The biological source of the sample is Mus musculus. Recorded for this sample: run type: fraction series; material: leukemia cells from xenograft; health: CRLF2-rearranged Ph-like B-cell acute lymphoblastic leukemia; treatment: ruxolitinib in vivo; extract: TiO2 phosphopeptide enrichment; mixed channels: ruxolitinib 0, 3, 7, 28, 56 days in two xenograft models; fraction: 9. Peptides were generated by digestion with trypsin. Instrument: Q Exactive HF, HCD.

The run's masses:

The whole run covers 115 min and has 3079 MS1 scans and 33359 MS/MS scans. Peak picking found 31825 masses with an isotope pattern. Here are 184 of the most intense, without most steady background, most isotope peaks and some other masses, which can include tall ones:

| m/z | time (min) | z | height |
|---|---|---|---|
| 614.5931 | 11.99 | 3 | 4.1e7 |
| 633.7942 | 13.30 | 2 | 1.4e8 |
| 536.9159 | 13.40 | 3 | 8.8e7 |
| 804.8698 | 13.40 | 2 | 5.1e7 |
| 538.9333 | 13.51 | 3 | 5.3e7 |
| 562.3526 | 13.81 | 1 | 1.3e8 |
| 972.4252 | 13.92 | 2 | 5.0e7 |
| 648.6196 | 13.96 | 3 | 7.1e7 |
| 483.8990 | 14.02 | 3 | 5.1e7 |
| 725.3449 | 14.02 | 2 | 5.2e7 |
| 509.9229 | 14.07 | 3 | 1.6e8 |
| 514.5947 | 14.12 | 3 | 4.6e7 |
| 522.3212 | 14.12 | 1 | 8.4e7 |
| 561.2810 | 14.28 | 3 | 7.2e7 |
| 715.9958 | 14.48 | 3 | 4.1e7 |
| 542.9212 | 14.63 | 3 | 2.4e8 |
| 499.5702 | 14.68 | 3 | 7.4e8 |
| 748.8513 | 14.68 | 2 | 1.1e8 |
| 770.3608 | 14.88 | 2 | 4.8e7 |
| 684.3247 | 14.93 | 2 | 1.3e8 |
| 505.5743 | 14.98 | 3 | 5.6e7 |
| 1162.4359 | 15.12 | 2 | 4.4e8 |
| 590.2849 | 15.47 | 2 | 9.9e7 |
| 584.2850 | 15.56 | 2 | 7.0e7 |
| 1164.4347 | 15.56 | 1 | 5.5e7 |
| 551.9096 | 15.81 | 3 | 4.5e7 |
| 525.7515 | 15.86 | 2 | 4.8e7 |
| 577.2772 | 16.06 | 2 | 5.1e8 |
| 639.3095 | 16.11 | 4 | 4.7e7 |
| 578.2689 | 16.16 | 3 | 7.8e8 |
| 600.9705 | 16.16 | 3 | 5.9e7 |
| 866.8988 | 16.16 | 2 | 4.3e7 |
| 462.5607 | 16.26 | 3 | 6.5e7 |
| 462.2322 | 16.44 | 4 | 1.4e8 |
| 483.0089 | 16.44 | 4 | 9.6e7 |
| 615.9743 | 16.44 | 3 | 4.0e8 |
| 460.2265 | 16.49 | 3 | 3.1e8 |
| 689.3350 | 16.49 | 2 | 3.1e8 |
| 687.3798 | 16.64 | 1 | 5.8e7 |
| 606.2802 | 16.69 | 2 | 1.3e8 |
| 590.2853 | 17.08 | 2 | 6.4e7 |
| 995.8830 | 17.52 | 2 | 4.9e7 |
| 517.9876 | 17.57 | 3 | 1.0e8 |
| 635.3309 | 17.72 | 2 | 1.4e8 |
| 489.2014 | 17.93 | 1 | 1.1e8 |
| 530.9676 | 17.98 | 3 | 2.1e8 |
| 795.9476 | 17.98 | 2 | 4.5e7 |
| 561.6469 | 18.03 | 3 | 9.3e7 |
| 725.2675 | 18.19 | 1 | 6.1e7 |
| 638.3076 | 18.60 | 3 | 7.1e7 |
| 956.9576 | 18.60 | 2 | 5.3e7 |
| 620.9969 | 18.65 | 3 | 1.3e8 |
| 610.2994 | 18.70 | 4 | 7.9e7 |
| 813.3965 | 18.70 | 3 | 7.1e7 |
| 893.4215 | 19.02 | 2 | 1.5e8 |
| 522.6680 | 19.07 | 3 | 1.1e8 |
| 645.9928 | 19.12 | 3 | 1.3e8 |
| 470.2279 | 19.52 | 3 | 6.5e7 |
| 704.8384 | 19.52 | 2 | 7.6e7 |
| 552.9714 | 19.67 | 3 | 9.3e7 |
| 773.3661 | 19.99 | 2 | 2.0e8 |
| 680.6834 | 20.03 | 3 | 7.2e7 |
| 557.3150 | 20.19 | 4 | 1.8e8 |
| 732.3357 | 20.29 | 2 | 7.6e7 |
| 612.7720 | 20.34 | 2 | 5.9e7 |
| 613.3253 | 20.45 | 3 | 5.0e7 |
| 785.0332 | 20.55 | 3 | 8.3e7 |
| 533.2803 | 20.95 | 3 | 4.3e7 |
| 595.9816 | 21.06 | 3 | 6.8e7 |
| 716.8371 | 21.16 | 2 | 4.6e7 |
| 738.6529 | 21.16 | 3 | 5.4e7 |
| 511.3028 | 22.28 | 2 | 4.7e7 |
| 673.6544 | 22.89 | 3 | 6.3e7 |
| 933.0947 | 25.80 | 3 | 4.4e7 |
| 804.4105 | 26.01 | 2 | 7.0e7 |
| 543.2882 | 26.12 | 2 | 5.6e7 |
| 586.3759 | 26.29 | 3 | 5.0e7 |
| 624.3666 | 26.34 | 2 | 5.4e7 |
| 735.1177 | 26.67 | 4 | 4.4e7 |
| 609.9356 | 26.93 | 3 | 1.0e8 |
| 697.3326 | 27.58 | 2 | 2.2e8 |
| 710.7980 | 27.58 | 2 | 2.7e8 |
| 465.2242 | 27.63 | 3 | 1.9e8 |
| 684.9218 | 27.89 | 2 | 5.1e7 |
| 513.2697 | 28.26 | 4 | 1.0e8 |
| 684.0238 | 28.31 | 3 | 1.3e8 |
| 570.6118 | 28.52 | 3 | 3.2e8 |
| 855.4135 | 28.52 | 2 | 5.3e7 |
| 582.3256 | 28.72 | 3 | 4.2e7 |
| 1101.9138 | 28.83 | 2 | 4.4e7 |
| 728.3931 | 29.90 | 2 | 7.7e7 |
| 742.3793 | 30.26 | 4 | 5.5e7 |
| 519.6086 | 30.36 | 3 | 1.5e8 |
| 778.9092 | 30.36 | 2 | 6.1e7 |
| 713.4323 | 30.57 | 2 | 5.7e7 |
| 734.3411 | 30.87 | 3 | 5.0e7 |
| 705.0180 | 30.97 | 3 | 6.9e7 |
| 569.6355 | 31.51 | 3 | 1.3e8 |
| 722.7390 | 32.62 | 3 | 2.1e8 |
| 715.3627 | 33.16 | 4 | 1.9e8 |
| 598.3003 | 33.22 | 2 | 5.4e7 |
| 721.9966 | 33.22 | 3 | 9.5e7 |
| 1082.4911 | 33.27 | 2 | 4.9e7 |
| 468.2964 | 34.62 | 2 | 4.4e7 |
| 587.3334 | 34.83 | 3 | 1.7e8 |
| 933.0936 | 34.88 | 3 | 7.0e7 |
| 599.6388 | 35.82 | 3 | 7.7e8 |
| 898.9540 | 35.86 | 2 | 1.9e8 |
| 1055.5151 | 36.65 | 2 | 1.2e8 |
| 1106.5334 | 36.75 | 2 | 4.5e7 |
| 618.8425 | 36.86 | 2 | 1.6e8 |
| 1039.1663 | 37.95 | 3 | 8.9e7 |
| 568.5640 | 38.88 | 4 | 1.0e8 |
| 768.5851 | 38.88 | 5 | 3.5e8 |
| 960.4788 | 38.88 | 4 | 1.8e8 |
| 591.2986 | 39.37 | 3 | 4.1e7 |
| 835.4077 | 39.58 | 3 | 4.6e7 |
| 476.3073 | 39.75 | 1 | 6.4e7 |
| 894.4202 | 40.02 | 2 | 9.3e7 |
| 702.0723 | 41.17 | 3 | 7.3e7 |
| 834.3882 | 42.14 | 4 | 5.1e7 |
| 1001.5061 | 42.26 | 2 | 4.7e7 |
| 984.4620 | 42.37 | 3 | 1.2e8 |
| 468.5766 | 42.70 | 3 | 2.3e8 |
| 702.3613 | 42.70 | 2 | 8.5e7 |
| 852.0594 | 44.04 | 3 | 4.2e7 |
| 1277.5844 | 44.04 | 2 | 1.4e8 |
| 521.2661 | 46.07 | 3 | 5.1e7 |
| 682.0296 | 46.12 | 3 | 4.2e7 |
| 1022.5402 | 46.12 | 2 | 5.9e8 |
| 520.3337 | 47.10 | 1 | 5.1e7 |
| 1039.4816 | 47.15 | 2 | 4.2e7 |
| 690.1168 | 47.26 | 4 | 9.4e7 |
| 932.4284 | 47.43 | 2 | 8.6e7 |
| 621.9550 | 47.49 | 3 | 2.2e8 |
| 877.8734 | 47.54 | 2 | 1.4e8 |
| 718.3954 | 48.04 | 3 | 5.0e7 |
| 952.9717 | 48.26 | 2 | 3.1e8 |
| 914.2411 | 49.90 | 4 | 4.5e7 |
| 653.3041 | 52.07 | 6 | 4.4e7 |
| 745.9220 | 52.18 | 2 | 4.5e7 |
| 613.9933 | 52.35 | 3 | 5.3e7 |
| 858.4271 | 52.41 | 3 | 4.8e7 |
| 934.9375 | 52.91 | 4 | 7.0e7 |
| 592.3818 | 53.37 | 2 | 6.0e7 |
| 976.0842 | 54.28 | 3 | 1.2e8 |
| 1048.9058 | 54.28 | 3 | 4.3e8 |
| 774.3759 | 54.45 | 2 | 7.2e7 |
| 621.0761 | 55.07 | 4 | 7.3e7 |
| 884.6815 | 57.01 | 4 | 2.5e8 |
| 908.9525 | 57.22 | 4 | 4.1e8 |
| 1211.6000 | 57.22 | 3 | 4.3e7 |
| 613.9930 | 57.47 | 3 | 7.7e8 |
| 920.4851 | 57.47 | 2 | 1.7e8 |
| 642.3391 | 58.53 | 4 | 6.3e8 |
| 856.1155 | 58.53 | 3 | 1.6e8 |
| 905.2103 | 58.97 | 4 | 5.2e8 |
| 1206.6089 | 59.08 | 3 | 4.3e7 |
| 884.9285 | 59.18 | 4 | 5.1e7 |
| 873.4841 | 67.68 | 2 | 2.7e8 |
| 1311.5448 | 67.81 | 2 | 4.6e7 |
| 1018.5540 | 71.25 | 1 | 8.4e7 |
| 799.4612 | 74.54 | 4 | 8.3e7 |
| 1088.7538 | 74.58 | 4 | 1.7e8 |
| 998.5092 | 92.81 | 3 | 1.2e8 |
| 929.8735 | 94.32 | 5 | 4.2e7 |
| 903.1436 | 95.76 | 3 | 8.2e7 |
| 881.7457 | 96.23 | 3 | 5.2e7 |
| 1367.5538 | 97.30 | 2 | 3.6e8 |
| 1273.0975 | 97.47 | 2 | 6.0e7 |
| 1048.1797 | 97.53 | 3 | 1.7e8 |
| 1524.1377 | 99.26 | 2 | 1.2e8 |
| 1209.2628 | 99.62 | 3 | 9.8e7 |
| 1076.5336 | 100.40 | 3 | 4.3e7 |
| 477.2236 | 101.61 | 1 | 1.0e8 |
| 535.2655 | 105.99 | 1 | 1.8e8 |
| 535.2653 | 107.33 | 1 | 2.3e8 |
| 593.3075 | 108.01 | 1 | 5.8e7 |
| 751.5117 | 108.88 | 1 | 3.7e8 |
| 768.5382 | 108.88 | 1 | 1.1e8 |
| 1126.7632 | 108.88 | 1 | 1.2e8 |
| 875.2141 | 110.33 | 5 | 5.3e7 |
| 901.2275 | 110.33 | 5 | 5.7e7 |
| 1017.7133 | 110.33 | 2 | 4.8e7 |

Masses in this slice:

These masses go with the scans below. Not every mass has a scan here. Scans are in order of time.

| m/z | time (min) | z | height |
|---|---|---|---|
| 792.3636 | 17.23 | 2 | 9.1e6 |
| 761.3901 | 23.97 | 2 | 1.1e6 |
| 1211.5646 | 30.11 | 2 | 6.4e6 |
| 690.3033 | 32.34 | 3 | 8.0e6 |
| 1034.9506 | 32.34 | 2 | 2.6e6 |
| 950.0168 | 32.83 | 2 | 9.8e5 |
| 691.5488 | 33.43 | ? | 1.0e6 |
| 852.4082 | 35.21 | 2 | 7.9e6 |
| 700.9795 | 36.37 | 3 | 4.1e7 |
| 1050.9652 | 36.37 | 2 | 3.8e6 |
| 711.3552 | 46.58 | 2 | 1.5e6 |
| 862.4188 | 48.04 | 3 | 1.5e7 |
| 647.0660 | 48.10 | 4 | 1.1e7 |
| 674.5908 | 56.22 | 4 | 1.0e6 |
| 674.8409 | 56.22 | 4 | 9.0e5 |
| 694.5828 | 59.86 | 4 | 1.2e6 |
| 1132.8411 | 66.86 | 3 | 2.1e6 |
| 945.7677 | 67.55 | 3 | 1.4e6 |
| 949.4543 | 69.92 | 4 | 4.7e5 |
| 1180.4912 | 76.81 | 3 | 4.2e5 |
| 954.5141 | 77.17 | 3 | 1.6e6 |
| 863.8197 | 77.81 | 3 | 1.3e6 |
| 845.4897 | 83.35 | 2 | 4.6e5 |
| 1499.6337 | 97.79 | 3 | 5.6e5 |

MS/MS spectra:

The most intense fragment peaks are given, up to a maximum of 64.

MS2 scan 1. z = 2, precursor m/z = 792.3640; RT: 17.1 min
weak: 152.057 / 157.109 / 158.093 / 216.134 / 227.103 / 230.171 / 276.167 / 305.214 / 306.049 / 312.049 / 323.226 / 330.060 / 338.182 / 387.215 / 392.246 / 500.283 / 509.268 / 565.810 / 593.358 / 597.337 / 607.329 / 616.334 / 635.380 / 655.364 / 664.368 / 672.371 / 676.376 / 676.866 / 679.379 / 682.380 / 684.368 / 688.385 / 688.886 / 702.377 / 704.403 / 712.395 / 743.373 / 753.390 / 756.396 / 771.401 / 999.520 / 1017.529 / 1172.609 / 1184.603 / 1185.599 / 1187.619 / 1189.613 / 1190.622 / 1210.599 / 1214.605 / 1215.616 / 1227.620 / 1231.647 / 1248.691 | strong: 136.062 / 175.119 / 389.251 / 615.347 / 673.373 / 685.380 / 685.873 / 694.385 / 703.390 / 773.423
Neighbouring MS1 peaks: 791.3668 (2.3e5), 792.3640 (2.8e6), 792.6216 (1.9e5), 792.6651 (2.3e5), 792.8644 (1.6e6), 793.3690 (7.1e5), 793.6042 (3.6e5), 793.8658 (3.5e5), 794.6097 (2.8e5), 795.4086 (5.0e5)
Rank 1: [+304.2071]-SSRS[+79.9663]S[+79.9663]PELTR
Posterior probability: 0.50
Other contenders: [+304.2071]-SS[+79.9663]RSS[+79.9663]PELTR 0.40
Marked peaks, assuming the first:
| m/z | ion |
|---|---|
| 157.11 | y1-H2O |
| 158.09 | y1-NH3 |
| 175.12 | y1 |
| 276.17 | y2 |
| 305.21 | whole tag |
| 389.25 | y3 |
| 392.25 | b1 |
| 500.28 | y4-H2O |
| 597.34 | y5-H2O |
| 615.35 | y5 |
| 635.38 | b3 |
| 684.37 | y6-H3PO4 |
| 704.40 | b4-H3PO4 |
| 743.37 | p-H3PO4++ |

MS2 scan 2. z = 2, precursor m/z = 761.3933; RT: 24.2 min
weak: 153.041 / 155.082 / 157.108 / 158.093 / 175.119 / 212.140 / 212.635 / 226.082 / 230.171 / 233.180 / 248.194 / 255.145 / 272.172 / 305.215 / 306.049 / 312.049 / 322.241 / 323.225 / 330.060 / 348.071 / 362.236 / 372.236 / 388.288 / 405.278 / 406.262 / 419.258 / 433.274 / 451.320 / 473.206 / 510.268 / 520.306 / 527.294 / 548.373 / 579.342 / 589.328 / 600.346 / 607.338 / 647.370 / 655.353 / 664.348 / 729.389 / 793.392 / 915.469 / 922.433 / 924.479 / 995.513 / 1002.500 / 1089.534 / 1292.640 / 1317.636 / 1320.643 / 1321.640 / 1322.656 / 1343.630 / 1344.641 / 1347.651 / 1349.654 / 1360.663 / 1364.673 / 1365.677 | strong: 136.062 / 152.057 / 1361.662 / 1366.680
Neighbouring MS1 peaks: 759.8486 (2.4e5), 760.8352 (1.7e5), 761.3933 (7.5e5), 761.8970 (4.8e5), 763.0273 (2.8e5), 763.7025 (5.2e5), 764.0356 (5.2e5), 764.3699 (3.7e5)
Rank 1: unassigned

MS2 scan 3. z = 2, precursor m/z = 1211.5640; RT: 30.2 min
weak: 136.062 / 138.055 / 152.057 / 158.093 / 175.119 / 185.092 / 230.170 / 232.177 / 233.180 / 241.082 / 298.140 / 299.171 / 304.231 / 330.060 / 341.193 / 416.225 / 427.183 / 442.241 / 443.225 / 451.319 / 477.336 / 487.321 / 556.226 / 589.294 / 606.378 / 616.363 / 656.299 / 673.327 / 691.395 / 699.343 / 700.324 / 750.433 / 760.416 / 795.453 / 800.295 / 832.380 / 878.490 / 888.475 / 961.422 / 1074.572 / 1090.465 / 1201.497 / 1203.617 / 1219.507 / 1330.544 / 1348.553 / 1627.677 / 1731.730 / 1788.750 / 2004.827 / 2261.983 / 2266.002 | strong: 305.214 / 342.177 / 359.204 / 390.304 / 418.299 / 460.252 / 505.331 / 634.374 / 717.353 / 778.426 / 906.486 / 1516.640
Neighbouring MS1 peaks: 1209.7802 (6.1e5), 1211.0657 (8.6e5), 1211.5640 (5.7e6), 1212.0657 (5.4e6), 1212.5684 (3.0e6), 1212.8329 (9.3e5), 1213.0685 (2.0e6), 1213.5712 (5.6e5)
Rank 1: no confident match

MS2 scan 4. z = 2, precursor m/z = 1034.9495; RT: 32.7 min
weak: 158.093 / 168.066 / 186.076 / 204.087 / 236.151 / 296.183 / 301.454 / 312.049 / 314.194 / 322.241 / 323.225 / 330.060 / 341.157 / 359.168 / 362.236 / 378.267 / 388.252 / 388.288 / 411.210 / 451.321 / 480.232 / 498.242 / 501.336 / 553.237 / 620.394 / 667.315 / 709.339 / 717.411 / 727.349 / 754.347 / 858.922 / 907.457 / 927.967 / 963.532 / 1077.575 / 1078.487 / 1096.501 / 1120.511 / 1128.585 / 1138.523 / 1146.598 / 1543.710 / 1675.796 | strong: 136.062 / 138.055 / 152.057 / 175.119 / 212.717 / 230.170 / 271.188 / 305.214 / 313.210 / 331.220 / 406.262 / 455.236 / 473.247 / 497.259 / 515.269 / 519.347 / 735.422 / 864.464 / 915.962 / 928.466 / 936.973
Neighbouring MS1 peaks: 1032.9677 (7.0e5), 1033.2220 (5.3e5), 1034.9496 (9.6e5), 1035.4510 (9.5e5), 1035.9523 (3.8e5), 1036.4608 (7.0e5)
Rank 1: [+304.2071]-TLTDEVNS[+79.9663]PDS[+79.9663]DRR
Posterior probability: 0.99
Marked peaks:
| m/z | ion |
|---|---|
| 158.09 | y1-NH3 |
| 175.12 | y1 |
| 305.21 | whole tag |
| 313.21 | y2-H2O |
| 314.19 | y2-NH3 |
| 331.22 | y2 |
| 378.27 | a1 |
| 406.26 | b1 |
| 501.34 | b2-H2O |
| 515.27 | y4-H3PO4 |
| 519.35 | b2 |
| 620.39 | b3 |
| 717.41 | b4-H2O |
| 727.35 | y6-H3PO4 |
| 735.42 | b4 |
| 864.46 | b5 |
| 963.53 | b6 |
| 1077.58 | b7 |
| 1146.60 | b8-H3PO4 |

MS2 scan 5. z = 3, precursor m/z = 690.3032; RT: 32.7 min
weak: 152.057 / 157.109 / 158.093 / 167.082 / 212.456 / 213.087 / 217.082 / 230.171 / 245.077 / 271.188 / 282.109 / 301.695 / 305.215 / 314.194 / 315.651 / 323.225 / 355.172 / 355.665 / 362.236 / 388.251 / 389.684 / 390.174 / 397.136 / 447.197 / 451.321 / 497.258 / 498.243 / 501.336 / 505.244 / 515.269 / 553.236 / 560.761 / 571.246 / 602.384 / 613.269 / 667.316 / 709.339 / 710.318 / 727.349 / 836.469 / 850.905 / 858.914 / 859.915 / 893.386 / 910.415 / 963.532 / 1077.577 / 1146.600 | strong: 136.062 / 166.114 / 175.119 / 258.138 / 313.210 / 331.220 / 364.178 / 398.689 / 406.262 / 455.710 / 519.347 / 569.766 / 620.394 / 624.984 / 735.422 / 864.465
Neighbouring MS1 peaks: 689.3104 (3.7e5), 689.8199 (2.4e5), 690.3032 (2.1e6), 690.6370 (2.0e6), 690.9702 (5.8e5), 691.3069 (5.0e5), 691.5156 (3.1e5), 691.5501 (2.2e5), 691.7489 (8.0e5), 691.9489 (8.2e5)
The same neutral mass as scan 4, in a different charge state and at about the same time. Recurring here: scan 4's b2, b3, b4, b5, b6, b7, y1 and y2.
Rank 1: [+304.2071]-TLTDEVNS[+79.9663]PDS[+79.9663]DRR
Posterior probability: 0.99
Marked peaks:
| m/z | ion |
|---|---|
| 157.11 | y1-H2O |
| 158.09 | y1-NH3 |
| 166.11 | y2++ |
| 175.12 | y1 |
| 213.09 | internal-PD |
| 217.08 | internal-TD |
| 245.08 | internal-DE |
| 258.14 | y4-H3PO4++ |
| 305.22 | whole tag |
| 313.21 | y2-H2O |
| 314.19 | y2-NH3 |
| 315.65 | y5-H3PO4++ |
| 331.22 | y2 |
| 364.18 | y6-H3PO4++ |
| 406.26 | b1 |
| 501.34 | b2-H2O |
| 515.27 | y4-H3PO4 |
| 519.35 | b2 |
| 602.38 | b3-H2O |
| 620.39 | b3 |
| 727.35 | y6-H3PO4 |
| 735.42 | b4 |
| 836.47 | a5 |
| 864.47 | b5 |
| 963.53 | b6 |
| 1077.58 | b7 |
| 1146.60 | b8-H3PO4 |

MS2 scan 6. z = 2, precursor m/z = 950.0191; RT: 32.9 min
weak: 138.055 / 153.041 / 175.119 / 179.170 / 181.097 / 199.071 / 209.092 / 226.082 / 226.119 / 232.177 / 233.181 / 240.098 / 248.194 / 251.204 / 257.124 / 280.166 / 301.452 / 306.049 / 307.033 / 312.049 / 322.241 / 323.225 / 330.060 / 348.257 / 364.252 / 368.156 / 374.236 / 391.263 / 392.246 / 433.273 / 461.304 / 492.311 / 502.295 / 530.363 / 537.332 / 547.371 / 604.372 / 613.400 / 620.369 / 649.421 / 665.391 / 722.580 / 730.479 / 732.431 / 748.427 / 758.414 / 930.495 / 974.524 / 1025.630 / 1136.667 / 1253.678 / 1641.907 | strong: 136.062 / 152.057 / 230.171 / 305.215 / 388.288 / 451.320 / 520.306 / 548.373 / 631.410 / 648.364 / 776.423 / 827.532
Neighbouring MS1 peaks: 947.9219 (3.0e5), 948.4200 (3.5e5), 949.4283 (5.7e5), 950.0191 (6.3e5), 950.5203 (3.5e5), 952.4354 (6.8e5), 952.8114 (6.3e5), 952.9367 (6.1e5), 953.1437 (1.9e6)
Rank 1: [+304.2071]-SQQQPTPVT[+79.9663]PK[+304.2071]
Posterior probability: 0.99
Marked peaks:
| m/z | ion |
|---|---|
| 226.12 | internal-QP |
| 257.12 | internal-QQ |
| 305.22 | whole tag |
| 364.25 | a1 |
| 392.25 | b1 |
| 451.32 | y1 |
| 492.31 | a2 |
| 502.30 | b2-H2O |
| 520.31 | b2 |
| 530.36 | y2-H2O |
| 548.37 | y2 |
| 620.37 | a3 |
| 631.41 | y3-H3PO4 |
| 648.36 | b3 |
| 730.48 | y4-H3PO4 |
| 748.43 | a4 |
| 758.41 | b4-H2O |
| 776.42 | b4 |
| 827.53 | y5-H3PO4 |
| 974.52 | b6 |
| 1025.63 | y7-H3PO4 |
| 1253.68 | b9-H3PO4 |

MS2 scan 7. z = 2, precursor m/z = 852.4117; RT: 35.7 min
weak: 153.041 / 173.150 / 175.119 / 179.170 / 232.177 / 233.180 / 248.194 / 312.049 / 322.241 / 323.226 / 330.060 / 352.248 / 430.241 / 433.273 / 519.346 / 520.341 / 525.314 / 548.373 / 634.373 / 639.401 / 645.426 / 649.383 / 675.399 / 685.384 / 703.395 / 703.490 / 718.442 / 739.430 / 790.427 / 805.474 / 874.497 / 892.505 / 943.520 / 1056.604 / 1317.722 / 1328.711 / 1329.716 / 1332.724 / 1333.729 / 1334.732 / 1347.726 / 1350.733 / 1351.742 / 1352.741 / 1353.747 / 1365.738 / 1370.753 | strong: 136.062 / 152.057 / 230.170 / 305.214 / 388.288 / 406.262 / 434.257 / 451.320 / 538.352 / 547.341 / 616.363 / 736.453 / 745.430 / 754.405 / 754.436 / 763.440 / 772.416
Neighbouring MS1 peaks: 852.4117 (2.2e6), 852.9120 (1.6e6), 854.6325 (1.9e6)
Rank 1: [+304.2071]-EIS[+79.9663]SS[+79.9663]PTSK[+304.2071]
Posterior probability: 0.50
Other contenders: [+304.2071]-EISS[+79.9663]S[+79.9663]PTSK[+304.2071] 0.45
Marked peaks, assuming the first:
| m/z | ion |
|---|---|
| 305.21 | whole tag |
| 406.26 | a1 |
| 434.26 | b1 |
| 451.32 | y1 |
| 519.35 | a2 |
| 520.34 | y2-H2O |
| 538.35 | y2 |
| 547.34 | b2 |
| 616.36 | b3-H3PO4 |
| 639.40 | y3 |
| 703.40 | b4-H3PO4 |
| 718.44 | y4-H2O |
| 736.45 | y4 |
| 805.47 | y5-H3PO4 |
| 892.51 | y6-H3PO4 |

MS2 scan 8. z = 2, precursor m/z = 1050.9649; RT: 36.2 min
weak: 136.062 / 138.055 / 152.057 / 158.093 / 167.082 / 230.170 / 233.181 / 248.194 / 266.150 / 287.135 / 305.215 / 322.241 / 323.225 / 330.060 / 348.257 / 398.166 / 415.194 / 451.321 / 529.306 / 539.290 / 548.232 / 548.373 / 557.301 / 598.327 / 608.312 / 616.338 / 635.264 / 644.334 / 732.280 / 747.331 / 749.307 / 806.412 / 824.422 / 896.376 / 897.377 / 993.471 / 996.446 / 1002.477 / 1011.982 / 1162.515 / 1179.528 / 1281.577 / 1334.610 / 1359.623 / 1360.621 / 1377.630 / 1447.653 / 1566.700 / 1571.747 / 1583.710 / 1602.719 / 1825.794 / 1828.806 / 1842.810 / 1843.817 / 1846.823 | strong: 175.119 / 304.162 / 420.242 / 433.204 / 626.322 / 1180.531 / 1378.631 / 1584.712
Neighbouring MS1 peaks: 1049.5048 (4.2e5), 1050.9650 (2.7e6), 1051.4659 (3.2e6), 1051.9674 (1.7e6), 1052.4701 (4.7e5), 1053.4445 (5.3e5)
Rank 1: [+304.2071]-DHS[+79.9663]PTPSVFNSDEER
Posterior probability: 0.95
Other contenders: [+304.2071]-DHSPT[+79.9663]PSVFNSDEER 0.05
Marked peaks, assuming the first:
| m/z | ion |
|---|---|
| 158.09 | y1-NH3 |
| 175.12 | y1 |
| 287.14 | y2-NH3 |
| 304.16 | y2 |
| 305.22 | whole tag |
| 415.19 | y3-H2O |
| 420.24 | b1 |
| 433.20 | y3 |
| 529.31 | a2 |
| 539.29 | b2-H2O |
| 548.23 | y4 |
| 557.30 | b2 |
| 626.32 | b3-H3PO4 |
| 635.26 | y5 |
| 732.28 | y6-NH3 |
| 749.31 | y6 |
| 824.42 | b5-H3PO4 |
| 896.38 | y7 |
| 897.38 | y7 M+1 |
| 1179.53 | y10 |
| 1334.61 | b9-H2O |
| 1359.62 | y12-H2O |
| 1377.63 | y12 |
| 1583.71 | y14-H3PO4 |

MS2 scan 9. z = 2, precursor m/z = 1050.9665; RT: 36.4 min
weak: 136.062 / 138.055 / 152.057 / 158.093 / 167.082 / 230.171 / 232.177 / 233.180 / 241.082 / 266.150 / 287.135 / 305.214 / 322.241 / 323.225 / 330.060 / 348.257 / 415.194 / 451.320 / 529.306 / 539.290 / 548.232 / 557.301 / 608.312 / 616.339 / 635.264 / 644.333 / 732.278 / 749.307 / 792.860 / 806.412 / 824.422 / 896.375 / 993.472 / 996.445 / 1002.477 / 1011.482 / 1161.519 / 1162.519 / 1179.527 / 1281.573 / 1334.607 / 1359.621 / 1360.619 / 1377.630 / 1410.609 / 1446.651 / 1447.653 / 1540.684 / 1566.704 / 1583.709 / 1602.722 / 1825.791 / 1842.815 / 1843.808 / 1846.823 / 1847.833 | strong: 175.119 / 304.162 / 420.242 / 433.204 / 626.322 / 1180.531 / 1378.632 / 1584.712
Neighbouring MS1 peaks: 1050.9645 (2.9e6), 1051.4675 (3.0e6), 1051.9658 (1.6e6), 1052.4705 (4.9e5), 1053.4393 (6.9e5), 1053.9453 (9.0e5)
The same precursor as scan 8 and at about the same time. Recurring here: scan 8's y2, y3, y4, y5, y6, y7, y10 and y12.
Rank 1: [+304.2071]-DHS[+79.9663]PTPSVFNSDEER
Posterior probability: 0.85
Other contenders: [+304.2071]-DHSPT[+79.9663]PSVFNSDEER 0.15
Marked peaks, assuming the first:
| m/z | ion |
|---|---|
| 158.09 | y1-NH3 |
| 175.12 | y1 |
| 287.14 | y2-NH3 |
| 304.16 | y2 |
| 305.21 | whole tag |
| 415.19 | y3-H2O |
| 420.24 | b1 |
| 433.20 | y3 |
| 529.31 | a2 |
| 539.29 | b2-H2O |
| 548.23 | y4 |
| 557.30 | b2 |
| 626.32 | b3-H3PO4 |
| 635.26 | y5 |
| 732.28 | y6-NH3 |
| 749.31 | y6 |
| 824.42 | b5-H3PO4 |
| 896.38 | y7 |
| 1161.52 | y10-H2O |
| 1179.53 | y10 |
| 1334.61 | b9-H2O |
| 1359.62 | y12-H2O |
| 1377.63 | y12 |
| 1446.65 | y13-H3PO4 |
| 1583.71 | y14-H3PO4 |

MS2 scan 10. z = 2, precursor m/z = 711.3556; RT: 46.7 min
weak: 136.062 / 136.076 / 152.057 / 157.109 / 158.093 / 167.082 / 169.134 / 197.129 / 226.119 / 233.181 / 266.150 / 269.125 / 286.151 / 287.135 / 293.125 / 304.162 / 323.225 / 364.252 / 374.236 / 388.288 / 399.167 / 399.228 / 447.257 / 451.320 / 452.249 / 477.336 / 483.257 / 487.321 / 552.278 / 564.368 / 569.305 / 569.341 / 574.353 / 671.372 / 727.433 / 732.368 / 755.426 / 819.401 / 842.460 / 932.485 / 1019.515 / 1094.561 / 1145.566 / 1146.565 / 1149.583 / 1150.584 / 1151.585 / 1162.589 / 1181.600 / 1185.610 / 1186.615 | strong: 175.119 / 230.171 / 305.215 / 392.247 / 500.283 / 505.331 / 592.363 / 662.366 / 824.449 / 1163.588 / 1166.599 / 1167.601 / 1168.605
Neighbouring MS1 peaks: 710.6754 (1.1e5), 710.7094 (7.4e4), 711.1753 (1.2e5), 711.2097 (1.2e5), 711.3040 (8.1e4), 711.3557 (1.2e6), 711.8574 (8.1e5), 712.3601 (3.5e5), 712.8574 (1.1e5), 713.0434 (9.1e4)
Rank 1: [+304.2071]-SLSYS[+79.9663]PVER
Posterior probability: 0.99
Marked peaks:
| m/z | ion |
|---|---|
| 136.08 | imm(Y) |
| 157.11 | y1-H2O |
| 158.09 | y1-NH3 |
| 169.13 | internal-PV-CO |
| 175.12 | y1 |
| 197.13 | internal-PV |
| 286.15 | y2-H2O |
| 287.14 | y2-NH3 |
| 304.16 | y2 |
| 305.22 | whole tag |
| 364.25 | a1 |
| 392.25 | b1 |
| 477.34 | a2 |
| 483.26 | y4-NH3 |
| 487.32 | b2-H2O |
| 500.28 | y4 |
| 505.33 | b2 |
| 564.37 | a3 |
| 569.31 | y5-H3PO4 |
| 574.35 | b3-H2O |
| 592.36 | b3 |
| 662.37 | p-H3PO4++ |
| 727.43 | a4 |
| 732.37 | y6-H3PO4 |
| 755.43 | b4 |
| 819.40 | y7-H3PO4 |
| 824.45 | b5-H3PO4 |
| 932.49 | y8-H3PO4 |

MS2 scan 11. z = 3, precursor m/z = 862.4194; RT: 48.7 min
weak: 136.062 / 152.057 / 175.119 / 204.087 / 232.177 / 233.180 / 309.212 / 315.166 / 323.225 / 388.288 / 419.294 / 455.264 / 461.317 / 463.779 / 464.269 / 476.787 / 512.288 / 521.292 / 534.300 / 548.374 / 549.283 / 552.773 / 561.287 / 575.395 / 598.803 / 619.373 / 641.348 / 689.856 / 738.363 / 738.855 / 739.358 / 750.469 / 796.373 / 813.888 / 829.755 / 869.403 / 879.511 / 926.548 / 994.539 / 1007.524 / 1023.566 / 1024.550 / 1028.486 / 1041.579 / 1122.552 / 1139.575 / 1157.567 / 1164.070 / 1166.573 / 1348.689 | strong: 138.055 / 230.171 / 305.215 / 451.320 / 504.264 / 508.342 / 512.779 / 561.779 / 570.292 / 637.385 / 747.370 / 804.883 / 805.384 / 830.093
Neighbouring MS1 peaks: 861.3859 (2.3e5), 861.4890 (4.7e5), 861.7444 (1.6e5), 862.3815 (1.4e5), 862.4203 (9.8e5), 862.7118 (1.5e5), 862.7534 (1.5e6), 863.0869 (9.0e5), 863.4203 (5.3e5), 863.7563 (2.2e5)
Rank 1: [+304.2071]-RRYEDDGIS[+79.9663]DDEIEGK[+304.2071]
Posterior probability: 0.99
Marked peaks:
| m/z | ion |
|---|---|
| 305.22 | whole tag |
| 309.21 | b2++ |
| 451.32 | y1 |
| 455.26 | b4++ |
| 461.32 | b1 |
| 504.26 | b5-NH3++ |
| 508.34 | y2 |
| 512.78 | b5++ |
| 561.29 | b6-H2O++ |
| 561.78 | b6-NH3++ |
| 570.29 | b6++ |
| 598.80 | b7++ |
| 619.37 | y3-H2O |
| 637.39 | y3 |
| 689.86 | b9-H3PO4++ |
| 747.37 | b10-H3PO4++ |
| 750.47 | y4 |
| 804.88 | b11-H3PO4++ |
| 805.38 | b11-H3PO4++ M+1 |
| 829.76 | p-H3PO4+++ |
| 869.40 | b12-H3PO4++ |
| 879.51 | y5 |
| 994.54 | y6 |
| 1007.52 | b5-NH3 |
| 1024.55 | b5 |
| 1122.55 | b6-NH3 |
| 1139.58 | b6 |
| 1348.69 | y10-H3PO4 |

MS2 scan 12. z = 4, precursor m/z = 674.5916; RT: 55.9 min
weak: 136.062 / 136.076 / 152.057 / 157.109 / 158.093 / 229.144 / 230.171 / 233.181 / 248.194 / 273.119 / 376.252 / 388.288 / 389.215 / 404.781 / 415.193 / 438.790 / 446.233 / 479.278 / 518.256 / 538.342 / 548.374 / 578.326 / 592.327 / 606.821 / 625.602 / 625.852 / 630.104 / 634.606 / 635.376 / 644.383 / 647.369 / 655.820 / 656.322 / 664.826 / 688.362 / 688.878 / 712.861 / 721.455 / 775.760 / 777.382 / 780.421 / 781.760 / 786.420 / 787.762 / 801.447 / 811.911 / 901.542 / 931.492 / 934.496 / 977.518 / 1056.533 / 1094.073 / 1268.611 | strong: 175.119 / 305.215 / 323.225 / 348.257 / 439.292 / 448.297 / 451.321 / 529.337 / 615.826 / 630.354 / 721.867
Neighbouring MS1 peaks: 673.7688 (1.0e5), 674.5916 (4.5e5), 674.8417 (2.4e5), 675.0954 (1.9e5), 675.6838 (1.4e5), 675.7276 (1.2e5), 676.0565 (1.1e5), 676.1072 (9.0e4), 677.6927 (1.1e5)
Rank 1: [+304.2071]-AK[+304.2071]S[+79.9663]PT[+79.9663]PDGSERIGLEVDR
Posterior probability: 0.75
Other contenders: [+304.2071]-AK[+304.2071]S[+79.9663]PTPDGS[+79.9663]ERIGLEVDR 0.20
Marked peaks, assuming the first:
| m/z | ion |
|---|---|
| 157.11 | y1-H2O |
| 158.09 | y1-NH3 |
| 175.12 | y1 |
| 273.12 | y2-NH3 |
| 305.22 | whole tag |
| 348.26 | a1 |
| 376.25 | b1 |
| 389.22 | y3 |
| 404.78 | b2++ |
| 439.29 | b3-H3PO4++ |
| 479.28 | y8++ |
| 518.26 | y4 |
| 578.33 | b5-H3PO4++ |
| 606.82 | y11-H2O++ |
| 615.83 | y11++ |
| 664.83 | y12-NH3++ |
| 688.36 | y6 |
| 721.87 | y13++ |
| 801.45 | y7 |
| 811.91 | y15-H3PO4++ |

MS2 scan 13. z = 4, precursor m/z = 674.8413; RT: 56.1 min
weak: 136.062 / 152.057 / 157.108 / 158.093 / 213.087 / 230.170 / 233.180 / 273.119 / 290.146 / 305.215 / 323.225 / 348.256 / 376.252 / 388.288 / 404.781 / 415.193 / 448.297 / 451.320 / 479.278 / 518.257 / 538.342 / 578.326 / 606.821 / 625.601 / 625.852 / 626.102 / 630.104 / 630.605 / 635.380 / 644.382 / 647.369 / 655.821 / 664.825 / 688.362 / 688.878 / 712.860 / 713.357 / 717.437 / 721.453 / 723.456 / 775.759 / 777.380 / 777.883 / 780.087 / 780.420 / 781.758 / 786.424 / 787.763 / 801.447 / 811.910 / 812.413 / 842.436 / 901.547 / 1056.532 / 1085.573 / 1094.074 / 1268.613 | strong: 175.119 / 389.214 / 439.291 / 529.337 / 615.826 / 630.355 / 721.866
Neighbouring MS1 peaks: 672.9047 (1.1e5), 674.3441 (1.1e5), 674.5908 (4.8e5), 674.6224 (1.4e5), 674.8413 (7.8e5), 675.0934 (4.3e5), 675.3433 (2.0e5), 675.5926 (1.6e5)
Rank 1: [+304.2071]-AK[+304.2071]S[+79.9663]PT[+79.9663]PDGSERIGLEVDR at M+1
Posterior probability: 0.80
Other contenders: [+304.2071]-AK[+304.2071]S[+79.9663]PTPDGS[+79.9663]ERIGLEVDR at M+1 0.15
Marked peaks, assuming the first:
| m/z | ion |
|---|---|
| 157.11 | y1-H2O |
| 158.09 | y1-NH3 |
| 175.12 | y1 |
| 213.09 | internal-PD |
| 273.12 | y2-NH3 |
| 290.15 | y2 |
| 305.22 | whole tag |
| 348.26 | a1 |
| 376.25 | b1 |
| 389.21 | y3 |
| 404.78 | b2++ |
| 439.29 | b3-H3PO4++ |
| 479.28 | y8++ |
| 518.26 | y4 |
| 578.33 | b5-H3PO4++ |
| 606.82 | y11-H2O++ |
| 615.83 | y11++ |
| 664.83 | y12-NH3++ |
| 688.36 | y6 |
| 712.86 | y13-H2O++ |
| 713.36 | y13-NH3++ |
| 721.87 | y13++ |
| 801.45 | y7 |
| 811.91 | y15-H3PO4++ |
| 812.41 | y15-H3PO4++ M+1 |

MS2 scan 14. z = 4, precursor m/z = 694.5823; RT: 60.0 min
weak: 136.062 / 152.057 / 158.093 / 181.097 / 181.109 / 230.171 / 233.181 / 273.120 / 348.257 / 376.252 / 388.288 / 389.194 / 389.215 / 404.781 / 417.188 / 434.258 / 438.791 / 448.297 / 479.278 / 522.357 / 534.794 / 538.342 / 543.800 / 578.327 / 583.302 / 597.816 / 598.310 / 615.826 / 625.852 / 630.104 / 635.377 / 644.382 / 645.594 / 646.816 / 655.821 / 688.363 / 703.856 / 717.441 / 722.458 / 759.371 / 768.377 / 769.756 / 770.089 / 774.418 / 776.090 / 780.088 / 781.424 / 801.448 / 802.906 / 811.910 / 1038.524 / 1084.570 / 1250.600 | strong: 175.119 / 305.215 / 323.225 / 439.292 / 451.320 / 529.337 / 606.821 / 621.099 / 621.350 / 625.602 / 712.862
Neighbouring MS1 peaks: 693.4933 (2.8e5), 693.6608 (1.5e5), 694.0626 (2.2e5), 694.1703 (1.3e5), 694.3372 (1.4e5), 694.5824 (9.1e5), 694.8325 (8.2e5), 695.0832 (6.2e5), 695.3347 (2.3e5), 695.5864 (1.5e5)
Rank 1: [+304.2071]-AK[+304.2071]S[+79.9663]PT[+79.9663]PDGS[+79.9663]ERIGLEVDR
Posterior probability: 0.95
Marked peaks:
| m/z | ion |
|---|---|
| 158.09 | y1-NH3 |
| 175.12 | y1 |
| 273.12 | y2-NH3 |
| 305.22 | whole tag |
| 348.26 | a1 |
| 376.25 | b1 |
| 389.22 | y3 |
| 404.78 | b2++ |
| 439.29 | b3-H3PO4++ |
| 479.28 | y8++ |
| 534.79 | y9-H2O++ |
| 543.80 | y9++ |
| 578.33 | b5-H3PO4++ |
| 606.82 | y11-H3PO4++ |
| 688.36 | y6 |
| 801.45 | y7 |

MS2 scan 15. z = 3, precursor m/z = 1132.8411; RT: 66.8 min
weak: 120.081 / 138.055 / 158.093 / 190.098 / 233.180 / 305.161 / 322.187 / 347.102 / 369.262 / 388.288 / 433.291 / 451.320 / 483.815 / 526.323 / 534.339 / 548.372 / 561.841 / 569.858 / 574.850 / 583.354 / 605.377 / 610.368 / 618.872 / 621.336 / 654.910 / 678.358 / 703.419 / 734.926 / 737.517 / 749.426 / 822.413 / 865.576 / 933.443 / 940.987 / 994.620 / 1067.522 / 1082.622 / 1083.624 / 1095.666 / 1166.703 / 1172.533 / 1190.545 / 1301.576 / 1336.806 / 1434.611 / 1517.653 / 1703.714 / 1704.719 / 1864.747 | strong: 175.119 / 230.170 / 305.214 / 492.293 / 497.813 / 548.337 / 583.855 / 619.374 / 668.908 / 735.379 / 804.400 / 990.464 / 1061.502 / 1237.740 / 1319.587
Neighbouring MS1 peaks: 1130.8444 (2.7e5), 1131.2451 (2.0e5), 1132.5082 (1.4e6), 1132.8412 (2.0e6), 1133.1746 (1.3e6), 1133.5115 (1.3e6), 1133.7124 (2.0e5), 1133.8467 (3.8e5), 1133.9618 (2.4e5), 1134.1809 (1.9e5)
Rank 1: [+304.2071]-K[+304.2071]QETAAVC[+58.0055]GET[+79.9663]DEEAGES[+79.9663]GGEGIFR
Posterior probability: 0.90
Marked peaks:
| m/z | ion |
|---|---|
| 120.08 | imm(F) |
| 158.09 | y1-NH3 |
| 175.12 | y1 |
| 305.16 | y2-NH3 |
| 305.21 | whole tag |
| 322.19 | y2 |
| 369.26 | b1++ |
| 433.29 | b2++ |
| 492.29 | y4 |
| 497.81 | b3++ |
| 548.34 | b4++ |
| 574.85 | b5-H2O++ |
| 583.86 | b5++ |
| 610.37 | b6-H2O++ |
| 619.37 | b6++ |
| 621.34 | y5 |
| 668.91 | b7++ |
| 678.36 | y6 |
| 735.38 | y7 |
| 737.52 | b1 |
| 804.40 | y8-H3PO4 |
| 865.58 | b2 |
| 933.44 | y9-H3PO4 |
| 990.46 | b12++ |
| 994.62 | b3 |
| 1061.50 | y11-H3PO4 |
| 1095.67 | b4 |
| 1166.70 | b5 |
| 1190.55 | y12-H3PO4 |
| 1237.74 | b6 |
| 1319.59 | y13-H3PO4 |
| 1336.81 | b7 |
| 1434.61 | y14-H3PO4 |

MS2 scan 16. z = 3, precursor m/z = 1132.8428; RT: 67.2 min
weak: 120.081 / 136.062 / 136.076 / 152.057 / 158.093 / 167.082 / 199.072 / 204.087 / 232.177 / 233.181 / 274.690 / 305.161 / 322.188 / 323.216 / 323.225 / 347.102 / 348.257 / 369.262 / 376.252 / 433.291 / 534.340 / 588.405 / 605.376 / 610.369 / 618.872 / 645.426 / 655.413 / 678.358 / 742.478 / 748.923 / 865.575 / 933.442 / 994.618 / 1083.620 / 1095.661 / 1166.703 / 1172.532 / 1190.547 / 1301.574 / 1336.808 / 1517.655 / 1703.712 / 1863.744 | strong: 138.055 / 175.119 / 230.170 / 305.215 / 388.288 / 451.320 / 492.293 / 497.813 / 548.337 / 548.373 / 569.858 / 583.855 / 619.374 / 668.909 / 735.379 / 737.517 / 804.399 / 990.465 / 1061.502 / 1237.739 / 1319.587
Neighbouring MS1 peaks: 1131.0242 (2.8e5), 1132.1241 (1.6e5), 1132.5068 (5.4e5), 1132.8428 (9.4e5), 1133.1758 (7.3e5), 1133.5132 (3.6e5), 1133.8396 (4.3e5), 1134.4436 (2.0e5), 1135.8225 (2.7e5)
The same precursor as scan 15 and at about the same time. Shared peaks include scan 15's b7, b7++, b12++, y1, y2, y4, y6 and y7.
Rank 1: [+304.2071]-K[+304.2071]QETAAVC[+58.0055]GET[+79.9663]DEEAGES[+79.9663]GGEGIFR
Posterior probability: 0.90
Marked peaks:
| m/z | ion |
|---|---|
| 120.08 | imm(F) |
| 158.09 | y1-NH3 |
| 175.12 | y1 |
| 305.16 | y2-NH3 |
| 305.22 | whole tag |
| 322.19 | y2 |
| 369.26 | b1++ |
| 433.29 | b2++ |
| 492.29 | y4 |
| 497.81 | b3++ |
| 548.34 | b4++ |
| 583.86 | b5++ |
| 610.37 | b6-H2O++ |
| 619.37 | b6++ |
| 668.91 | b7++ |
| 678.36 | y6 |
| 735.38 | y7 |
| 737.52 | b1 |
| 804.40 | y8-H3PO4 |
| 865.58 | b2 |
| 933.44 | y9-H3PO4 |
| 990.47 | b12++ |
| 994.62 | b3 |
| 1061.50 | y11-H3PO4 |
| 1095.66 | b4 |
| 1166.70 | b5 |
| 1190.55 | y12-H3PO4 |
| 1237.74 | b6 |
| 1319.59 | y13-H3PO4 |
| 1336.81 | b7 |

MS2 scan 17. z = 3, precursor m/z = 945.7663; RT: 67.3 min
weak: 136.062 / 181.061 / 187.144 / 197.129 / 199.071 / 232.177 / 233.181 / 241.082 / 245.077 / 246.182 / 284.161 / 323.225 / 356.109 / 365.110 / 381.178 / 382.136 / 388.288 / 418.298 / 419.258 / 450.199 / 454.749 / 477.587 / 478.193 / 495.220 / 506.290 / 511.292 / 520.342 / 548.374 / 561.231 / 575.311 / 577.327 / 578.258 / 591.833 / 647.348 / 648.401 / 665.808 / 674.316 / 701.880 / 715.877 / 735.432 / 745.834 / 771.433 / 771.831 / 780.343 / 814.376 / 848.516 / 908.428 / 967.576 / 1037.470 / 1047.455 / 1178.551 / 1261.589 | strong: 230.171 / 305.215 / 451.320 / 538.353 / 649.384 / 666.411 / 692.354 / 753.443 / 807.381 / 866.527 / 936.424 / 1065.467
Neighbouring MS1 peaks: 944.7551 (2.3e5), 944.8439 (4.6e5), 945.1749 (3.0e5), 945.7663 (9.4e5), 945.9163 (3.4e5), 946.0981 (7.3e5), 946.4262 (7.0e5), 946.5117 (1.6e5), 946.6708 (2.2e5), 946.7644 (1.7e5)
Rank 1: [+304.2071]-NSADDEELT[+79.9663]NDS[+79.9663]LTLSQSK[+304.2071]
Posterior probability: 0.98
Marked peaks:
| m/z | ion |
|---|---|
| 245.08 | internal-DE |
| 305.22 | whole tag |
| 382.14 | internal-S[+79.9663]LT |
| 419.26 | b1 |
| 451.32 | y1 |
| 495.22 | internal-S[+79.9663]LTL |
| 506.29 | b2 |
| 520.34 | y2-H2O |
| 538.35 | y2 |
| 577.33 | b3 |
| 648.40 | y3-H2O |
| 649.38 | y3-NH3 |
| 666.41 | y3 |
| 692.35 | b4 |
| 735.43 | y4-H2O |
| 753.44 | y4 |
| 807.38 | b5 |
| 848.52 | y5-H2O |
| 866.53 | y5 |
| 908.43 | a6 |
| 936.42 | b6 |
| 967.58 | y6 |
| 1037.47 | a7 |
| 1047.46 | b7-H2O |
| 1065.47 | b7 |
| 1178.55 | b8 |
| 1261.59 | b9-H3PO4 |

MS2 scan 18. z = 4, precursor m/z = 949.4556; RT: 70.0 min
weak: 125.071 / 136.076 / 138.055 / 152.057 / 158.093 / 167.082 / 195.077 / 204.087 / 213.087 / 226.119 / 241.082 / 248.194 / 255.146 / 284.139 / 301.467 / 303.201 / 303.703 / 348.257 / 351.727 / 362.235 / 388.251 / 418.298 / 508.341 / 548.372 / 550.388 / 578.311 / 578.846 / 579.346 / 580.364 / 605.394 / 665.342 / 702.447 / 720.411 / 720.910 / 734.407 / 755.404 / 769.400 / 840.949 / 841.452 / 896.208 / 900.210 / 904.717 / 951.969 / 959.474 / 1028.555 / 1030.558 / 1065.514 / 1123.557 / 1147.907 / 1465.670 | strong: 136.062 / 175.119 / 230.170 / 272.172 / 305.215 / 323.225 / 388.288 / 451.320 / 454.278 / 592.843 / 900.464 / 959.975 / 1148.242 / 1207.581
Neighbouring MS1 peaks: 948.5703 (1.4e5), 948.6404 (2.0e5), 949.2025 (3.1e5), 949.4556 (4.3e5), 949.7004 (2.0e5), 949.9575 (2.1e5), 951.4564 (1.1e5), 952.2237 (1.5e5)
Rank 1: [+304.2071]-GSESSK[+304.2071]PWPDATTYGAGSASRAS[+79.9663]VSDLS[+79.9663]PR at M+2
Posterior probability: 0.25
Other contenders: [+304.2071]-GSESSK[+304.2071]PWPDATTYGAGSAS[+79.9663]RASVSDLS[+79.9663]PR at M+2 0.15; [+304.2071]-GSESSK[+304.2071]PWPDATTYGAGS[+79.9663]ASRASVSDLS[+79.9663]PR at M+2 0.15; [+304.2071]-GSESSK[+304.2071]PWPDATTY[+79.9663]GAGSASRASVSDLS[+79.9663]PR at M+2 0.10; other 0.35
Marked peaks, assuming the first:
| m/z | ion |
|---|---|
| 136.08 | imm(Y) |
| 158.09 | y1-NH3 |
| 175.12 | y1 |
| 255.15 | y2-NH3 |
| 272.17 | y2 |
| 305.22 | whole tag |
| 362.24 | b1 |
| 454.28 | y4-H3PO4 |
| 578.31 | b3 |
| 592.84 | b6++ |
| 665.34 | b4 |
| 734.41 | b8++ |
| 755.40 | y7-H3PO4 |

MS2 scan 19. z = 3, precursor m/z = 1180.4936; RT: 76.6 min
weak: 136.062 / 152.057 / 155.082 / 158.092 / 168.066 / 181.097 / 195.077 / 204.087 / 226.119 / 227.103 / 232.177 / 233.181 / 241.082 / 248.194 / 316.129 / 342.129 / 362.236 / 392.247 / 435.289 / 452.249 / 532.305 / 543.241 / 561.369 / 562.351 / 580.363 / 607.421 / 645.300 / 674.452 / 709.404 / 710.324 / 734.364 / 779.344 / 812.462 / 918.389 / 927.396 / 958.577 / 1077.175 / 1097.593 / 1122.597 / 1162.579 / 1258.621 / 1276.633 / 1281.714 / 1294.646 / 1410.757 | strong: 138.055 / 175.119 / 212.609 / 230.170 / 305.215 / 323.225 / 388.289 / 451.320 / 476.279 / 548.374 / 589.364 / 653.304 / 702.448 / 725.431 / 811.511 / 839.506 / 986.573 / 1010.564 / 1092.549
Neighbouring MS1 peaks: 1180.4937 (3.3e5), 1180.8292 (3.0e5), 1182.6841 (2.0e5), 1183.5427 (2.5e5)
Rank 1: [+304.2071]-GQEDS[+79.9663]SRGSDNS[+79.9663]S[+79.9663]YDEALSPTSPGPLSVR
Posterior probability: 0.15
Other contenders: [+304.2071]-GQEDS[+79.9663]SRGSDNSS[+79.9663]Y[+79.9663]DEALSPTSPGPLSVR 0.15; [+304.2071]-GQEDS[+79.9663]SRGSDNS[+79.9663]SY[+79.9663]DEALSPTSPGPLSVR 0.10; [+304.2071]-GQEDSS[+79.9663]RGSDNS[+79.9663]S[+79.9663]YDEALSPTSPGPLSVR 0.10; other 0.50
Marked peaks, assuming the first:
| m/z | ion |
|---|---|
| 158.09 | y1-NH3 |
| 175.12 | y1 |
| 305.22 | whole tag |
| 362.24 | b1 |
| 653.30 | b10-H3PO4++ |
| 710.32 | b11-H3PO4++ |
| 725.43 | y7 |
| 734.36 | b4 |
| 812.46 | y8 |
| 1010.56 | y10 |
| 1097.59 | y11 |
| 1281.71 | y13 |
| 1410.76 | y14 |

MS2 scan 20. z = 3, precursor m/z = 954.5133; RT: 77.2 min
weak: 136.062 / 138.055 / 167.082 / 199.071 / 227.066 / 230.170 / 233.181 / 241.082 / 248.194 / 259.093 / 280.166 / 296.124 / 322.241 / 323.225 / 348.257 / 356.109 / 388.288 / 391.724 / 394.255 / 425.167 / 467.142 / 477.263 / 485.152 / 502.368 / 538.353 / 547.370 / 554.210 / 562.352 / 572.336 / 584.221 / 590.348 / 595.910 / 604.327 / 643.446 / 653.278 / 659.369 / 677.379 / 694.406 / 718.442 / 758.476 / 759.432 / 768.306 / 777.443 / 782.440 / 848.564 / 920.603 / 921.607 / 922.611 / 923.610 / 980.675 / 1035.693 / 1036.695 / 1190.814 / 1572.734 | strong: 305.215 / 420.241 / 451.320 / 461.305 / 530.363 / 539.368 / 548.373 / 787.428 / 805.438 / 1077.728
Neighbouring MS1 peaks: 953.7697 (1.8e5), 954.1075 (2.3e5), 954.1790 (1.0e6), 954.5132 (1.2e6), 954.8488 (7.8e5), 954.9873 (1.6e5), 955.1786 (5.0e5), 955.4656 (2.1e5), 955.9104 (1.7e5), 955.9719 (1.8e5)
Rank 1: [+304.2071]-N[+0.9840]GLS[+79.9663]QPSEEEVDIPK[+304.2071]PK[+304.2071] at M+1
Posterior probability: 0.75
Other contenders: other 0.25
Marked peaks:
| m/z | ion |
|---|---|
| 241.08 | internal-EE-H2O |
| 259.09 | internal-EE |
| 305.22 | whole tag |
| 420.24 | b1 |
| 451.32 | y1 |
| 477.26 | b2 |
| 530.36 | y2-H2O |
| 539.37 | y4++ |
| 548.37 | y2 |
| 562.35 | a3 |
| 572.34 | b3-H2O |
| 590.35 | b3 |
| 595.91 | y5++ |
| 643.45 | internal-IPK[+304.2071] |
| 659.37 | b4-H3PO4 |
| 758.48 | y8-H2O++ |
| 787.43 | b5-H3PO4 |
| 980.68 | y3 |
| 1077.73 | y4 |
| 1190.81 | y5 |
| 1572.73 | b12-H3PO4 |

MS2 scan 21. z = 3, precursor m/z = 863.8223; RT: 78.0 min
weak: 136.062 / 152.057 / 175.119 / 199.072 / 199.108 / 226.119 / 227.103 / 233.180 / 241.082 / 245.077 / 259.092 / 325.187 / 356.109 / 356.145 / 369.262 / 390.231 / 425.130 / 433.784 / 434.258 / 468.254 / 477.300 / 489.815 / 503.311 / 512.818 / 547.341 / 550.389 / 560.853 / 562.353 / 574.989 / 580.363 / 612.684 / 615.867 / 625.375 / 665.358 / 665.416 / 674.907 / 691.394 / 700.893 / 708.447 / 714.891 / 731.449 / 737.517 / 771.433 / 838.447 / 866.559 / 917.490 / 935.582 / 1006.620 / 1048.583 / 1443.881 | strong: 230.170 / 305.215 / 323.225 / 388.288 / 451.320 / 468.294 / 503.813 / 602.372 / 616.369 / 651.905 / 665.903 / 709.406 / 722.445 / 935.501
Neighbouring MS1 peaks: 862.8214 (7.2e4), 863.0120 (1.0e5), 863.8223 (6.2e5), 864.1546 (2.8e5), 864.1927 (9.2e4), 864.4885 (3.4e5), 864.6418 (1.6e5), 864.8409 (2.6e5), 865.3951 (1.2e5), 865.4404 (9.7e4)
Rank 1: [+304.2071]-K[+304.2071]ES[+79.9663]APQVLLPEEEK[+304.2071]
Posterior probability: 0.99
Marked peaks:
| m/z | ion |
|---|---|
| 199.11 | internal-PE-CO |
| 226.12 | internal-PQ |
| 227.10 | internal-PE |
| 241.08 | internal-EE-H2O |
| 259.09 | internal-EE |
| 305.22 | whole tag |
| 325.19 | internal-PQV |
| 356.15 | internal-PEE |
| 369.26 | b1++ |
| 433.78 | b2++ |
| 451.32 | y1 |
| 468.25 | y5++ |
| 468.29 | b3-H3PO4++ |
| 503.81 | b4-H3PO4++ |
| 562.35 | y2-H2O |
| 580.36 | y2 |
| 616.37 | b6-H3PO4++ |
| 665.36 | b6++ |
| 665.90 | b7-H3PO4++ |
| 691.39 | y3-H2O |
| 709.41 | y3 |
| 714.89 | b7++ |
| 722.45 | b8-H3PO4++ |
| 737.52 | b1 |
| 771.43 | b8++ |
| 838.45 | y4 |
| 866.56 | b2 |
| 917.49 | y5-H2O |
| 935.50 | y5 |
| 935.58 | b3-H3PO4 |
| 1006.62 | b4-H3PO4 |
| 1048.58 | y6 |
| 1443.88 | b8-H3PO4 |

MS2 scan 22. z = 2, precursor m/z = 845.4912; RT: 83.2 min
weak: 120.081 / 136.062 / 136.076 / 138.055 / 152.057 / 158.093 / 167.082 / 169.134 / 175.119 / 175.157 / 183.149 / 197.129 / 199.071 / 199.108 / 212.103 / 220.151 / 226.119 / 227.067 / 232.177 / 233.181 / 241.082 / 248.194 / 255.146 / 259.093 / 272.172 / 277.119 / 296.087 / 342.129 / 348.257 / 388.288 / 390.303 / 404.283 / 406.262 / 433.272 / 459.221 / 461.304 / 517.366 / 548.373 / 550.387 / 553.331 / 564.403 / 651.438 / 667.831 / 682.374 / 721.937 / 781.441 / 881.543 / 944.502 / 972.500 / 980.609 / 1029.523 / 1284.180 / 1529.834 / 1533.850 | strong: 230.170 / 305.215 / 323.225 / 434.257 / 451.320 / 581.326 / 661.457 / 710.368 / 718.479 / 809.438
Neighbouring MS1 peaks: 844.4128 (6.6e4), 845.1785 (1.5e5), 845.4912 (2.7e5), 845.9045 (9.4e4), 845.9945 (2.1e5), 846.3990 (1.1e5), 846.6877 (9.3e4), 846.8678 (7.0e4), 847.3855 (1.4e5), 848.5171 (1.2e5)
Rank 1: [+304.2071]-EFEVYGPIK[+304.2071]
Posterior probability: 0.99
Marked peaks:
| m/z | ion |
|---|---|
| 120.08 | imm(F) |
| 136.08 | imm(Y) |
| 277.12 | internal-FE |
| 305.22 | whole tag |
| 406.26 | a1 |
| 434.26 | b1 |
| 451.32 | y1 |
| 553.33 | a2 |
| 564.40 | y2 |
| 581.33 | b2 |
| 661.46 | y3 |
| 682.37 | a3 |
| 710.37 | b3 |
| 718.48 | y4 |
| 781.44 | a4 |
| 809.44 | b4 |
| 881.54 | y5 |
| 944.50 | a5 |
| 972.50 | b5 |
| 980.61 | y6 |
| 1029.52 | b6 |

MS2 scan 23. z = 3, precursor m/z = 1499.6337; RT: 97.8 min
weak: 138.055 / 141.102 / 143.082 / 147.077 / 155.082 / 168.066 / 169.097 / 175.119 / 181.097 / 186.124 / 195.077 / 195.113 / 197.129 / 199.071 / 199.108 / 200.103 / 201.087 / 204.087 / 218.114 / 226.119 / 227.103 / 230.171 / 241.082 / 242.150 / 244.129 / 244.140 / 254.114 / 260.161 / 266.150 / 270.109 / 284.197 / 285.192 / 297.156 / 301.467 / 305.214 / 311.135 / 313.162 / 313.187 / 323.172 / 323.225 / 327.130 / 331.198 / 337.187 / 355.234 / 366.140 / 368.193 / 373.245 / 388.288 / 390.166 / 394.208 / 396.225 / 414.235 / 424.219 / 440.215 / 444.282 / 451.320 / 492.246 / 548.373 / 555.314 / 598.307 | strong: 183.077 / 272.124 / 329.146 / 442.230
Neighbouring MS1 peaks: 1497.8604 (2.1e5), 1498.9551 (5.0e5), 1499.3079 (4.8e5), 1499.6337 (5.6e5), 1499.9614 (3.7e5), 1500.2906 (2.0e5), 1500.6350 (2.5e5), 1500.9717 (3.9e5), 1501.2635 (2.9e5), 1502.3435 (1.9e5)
Rank 1: none found

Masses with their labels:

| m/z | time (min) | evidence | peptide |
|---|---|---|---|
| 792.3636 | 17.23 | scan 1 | [+304.2071]-SSRS[+79.9663]S[+79.9663]PELTR (site uncertain) |
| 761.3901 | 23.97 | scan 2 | unknown |
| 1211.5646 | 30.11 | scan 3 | unknown |
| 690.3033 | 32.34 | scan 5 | [+304.2071]-TLTDEVNS[+79.9663]PDS[+79.9663]DRR |
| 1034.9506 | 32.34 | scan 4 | [+304.2071]-TLTDEVNS[+79.9663]PDS[+79.9663]DRR |
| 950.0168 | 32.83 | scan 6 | [+304.2071]-SQQQPTPVT[+79.9663]PK[+304.2071] |
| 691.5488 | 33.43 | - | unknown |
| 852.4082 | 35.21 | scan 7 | [+304.2071]-EIS[+79.9663]SS[+79.9663]PTSK[+304.2071] (site uncertain) |
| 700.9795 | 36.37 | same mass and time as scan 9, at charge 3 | [+304.2071]-DHS[+79.9663]PTPSVFNSDEER (site uncertain) |
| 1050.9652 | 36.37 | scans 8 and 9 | [+304.2071]-DHS[+79.9663]PTPSVFNSDEER (site uncertain) |
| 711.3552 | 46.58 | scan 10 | [+304.2071]-SLSYS[+79.9663]PVER |
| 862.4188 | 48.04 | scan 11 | [+304.2071]-RRYEDDGIS[+79.9663]DDEIEGK[+304.2071] |
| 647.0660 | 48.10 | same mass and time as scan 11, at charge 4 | [+304.2071]-RRYEDDGIS[+79.9663]DDEIEGK[+304.2071] |
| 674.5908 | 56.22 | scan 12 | [+304.2071]-AK[+304.2071]S[+79.9663]PT[+79.9663]PDGSERIGLEVDR (site uncertain) |
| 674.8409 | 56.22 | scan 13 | [+304.2071]-AK[+304.2071]S[+79.9663]PT[+79.9663]PDGSERIGLEVDR at M+1 (site uncertain) |
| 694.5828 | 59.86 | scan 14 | [+304.2071]-AK[+304.2071]S[+79.9663]PT[+79.9663]PDGS[+79.9663]ERIGLEVDR |
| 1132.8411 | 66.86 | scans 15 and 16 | [+304.2071]-K[+304.2071]QETAAVC[+58.0055]GET[+79.9663]DEEAGES[+79.9663]GGEGIFR |
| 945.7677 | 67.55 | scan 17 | [+304.2071]-NSADDEELT[+79.9663]NDS[+79.9663]LTLSQSK[+304.2071] |
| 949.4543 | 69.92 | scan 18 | [+304.2071]-GSESSK[+304.2071]PWPDATTYGAGSASRAS[+79.9663]VSDLS[+79.9663]PR at M+2 (only a guess) |
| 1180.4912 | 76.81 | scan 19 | [+304.2071]-GQEDS[+79.9663]SRGSDNS[+79.9663]S[+79.9663]YDEALSPTSPGPLSVR (only a guess) |
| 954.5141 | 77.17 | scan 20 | [+304.2071]-N[+0.9840]GLS[+79.9663]QPSEEEVDIPK[+304.2071]PK[+304.2071] at M+1 (uncertain) |
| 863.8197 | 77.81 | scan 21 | [+304.2071]-K[+304.2071]ES[+79.9663]APQVLLPEEEK[+304.2071] |
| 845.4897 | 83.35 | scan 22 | [+304.2071]-EFEVYGPIK[+304.2071] |
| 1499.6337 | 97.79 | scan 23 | unknown |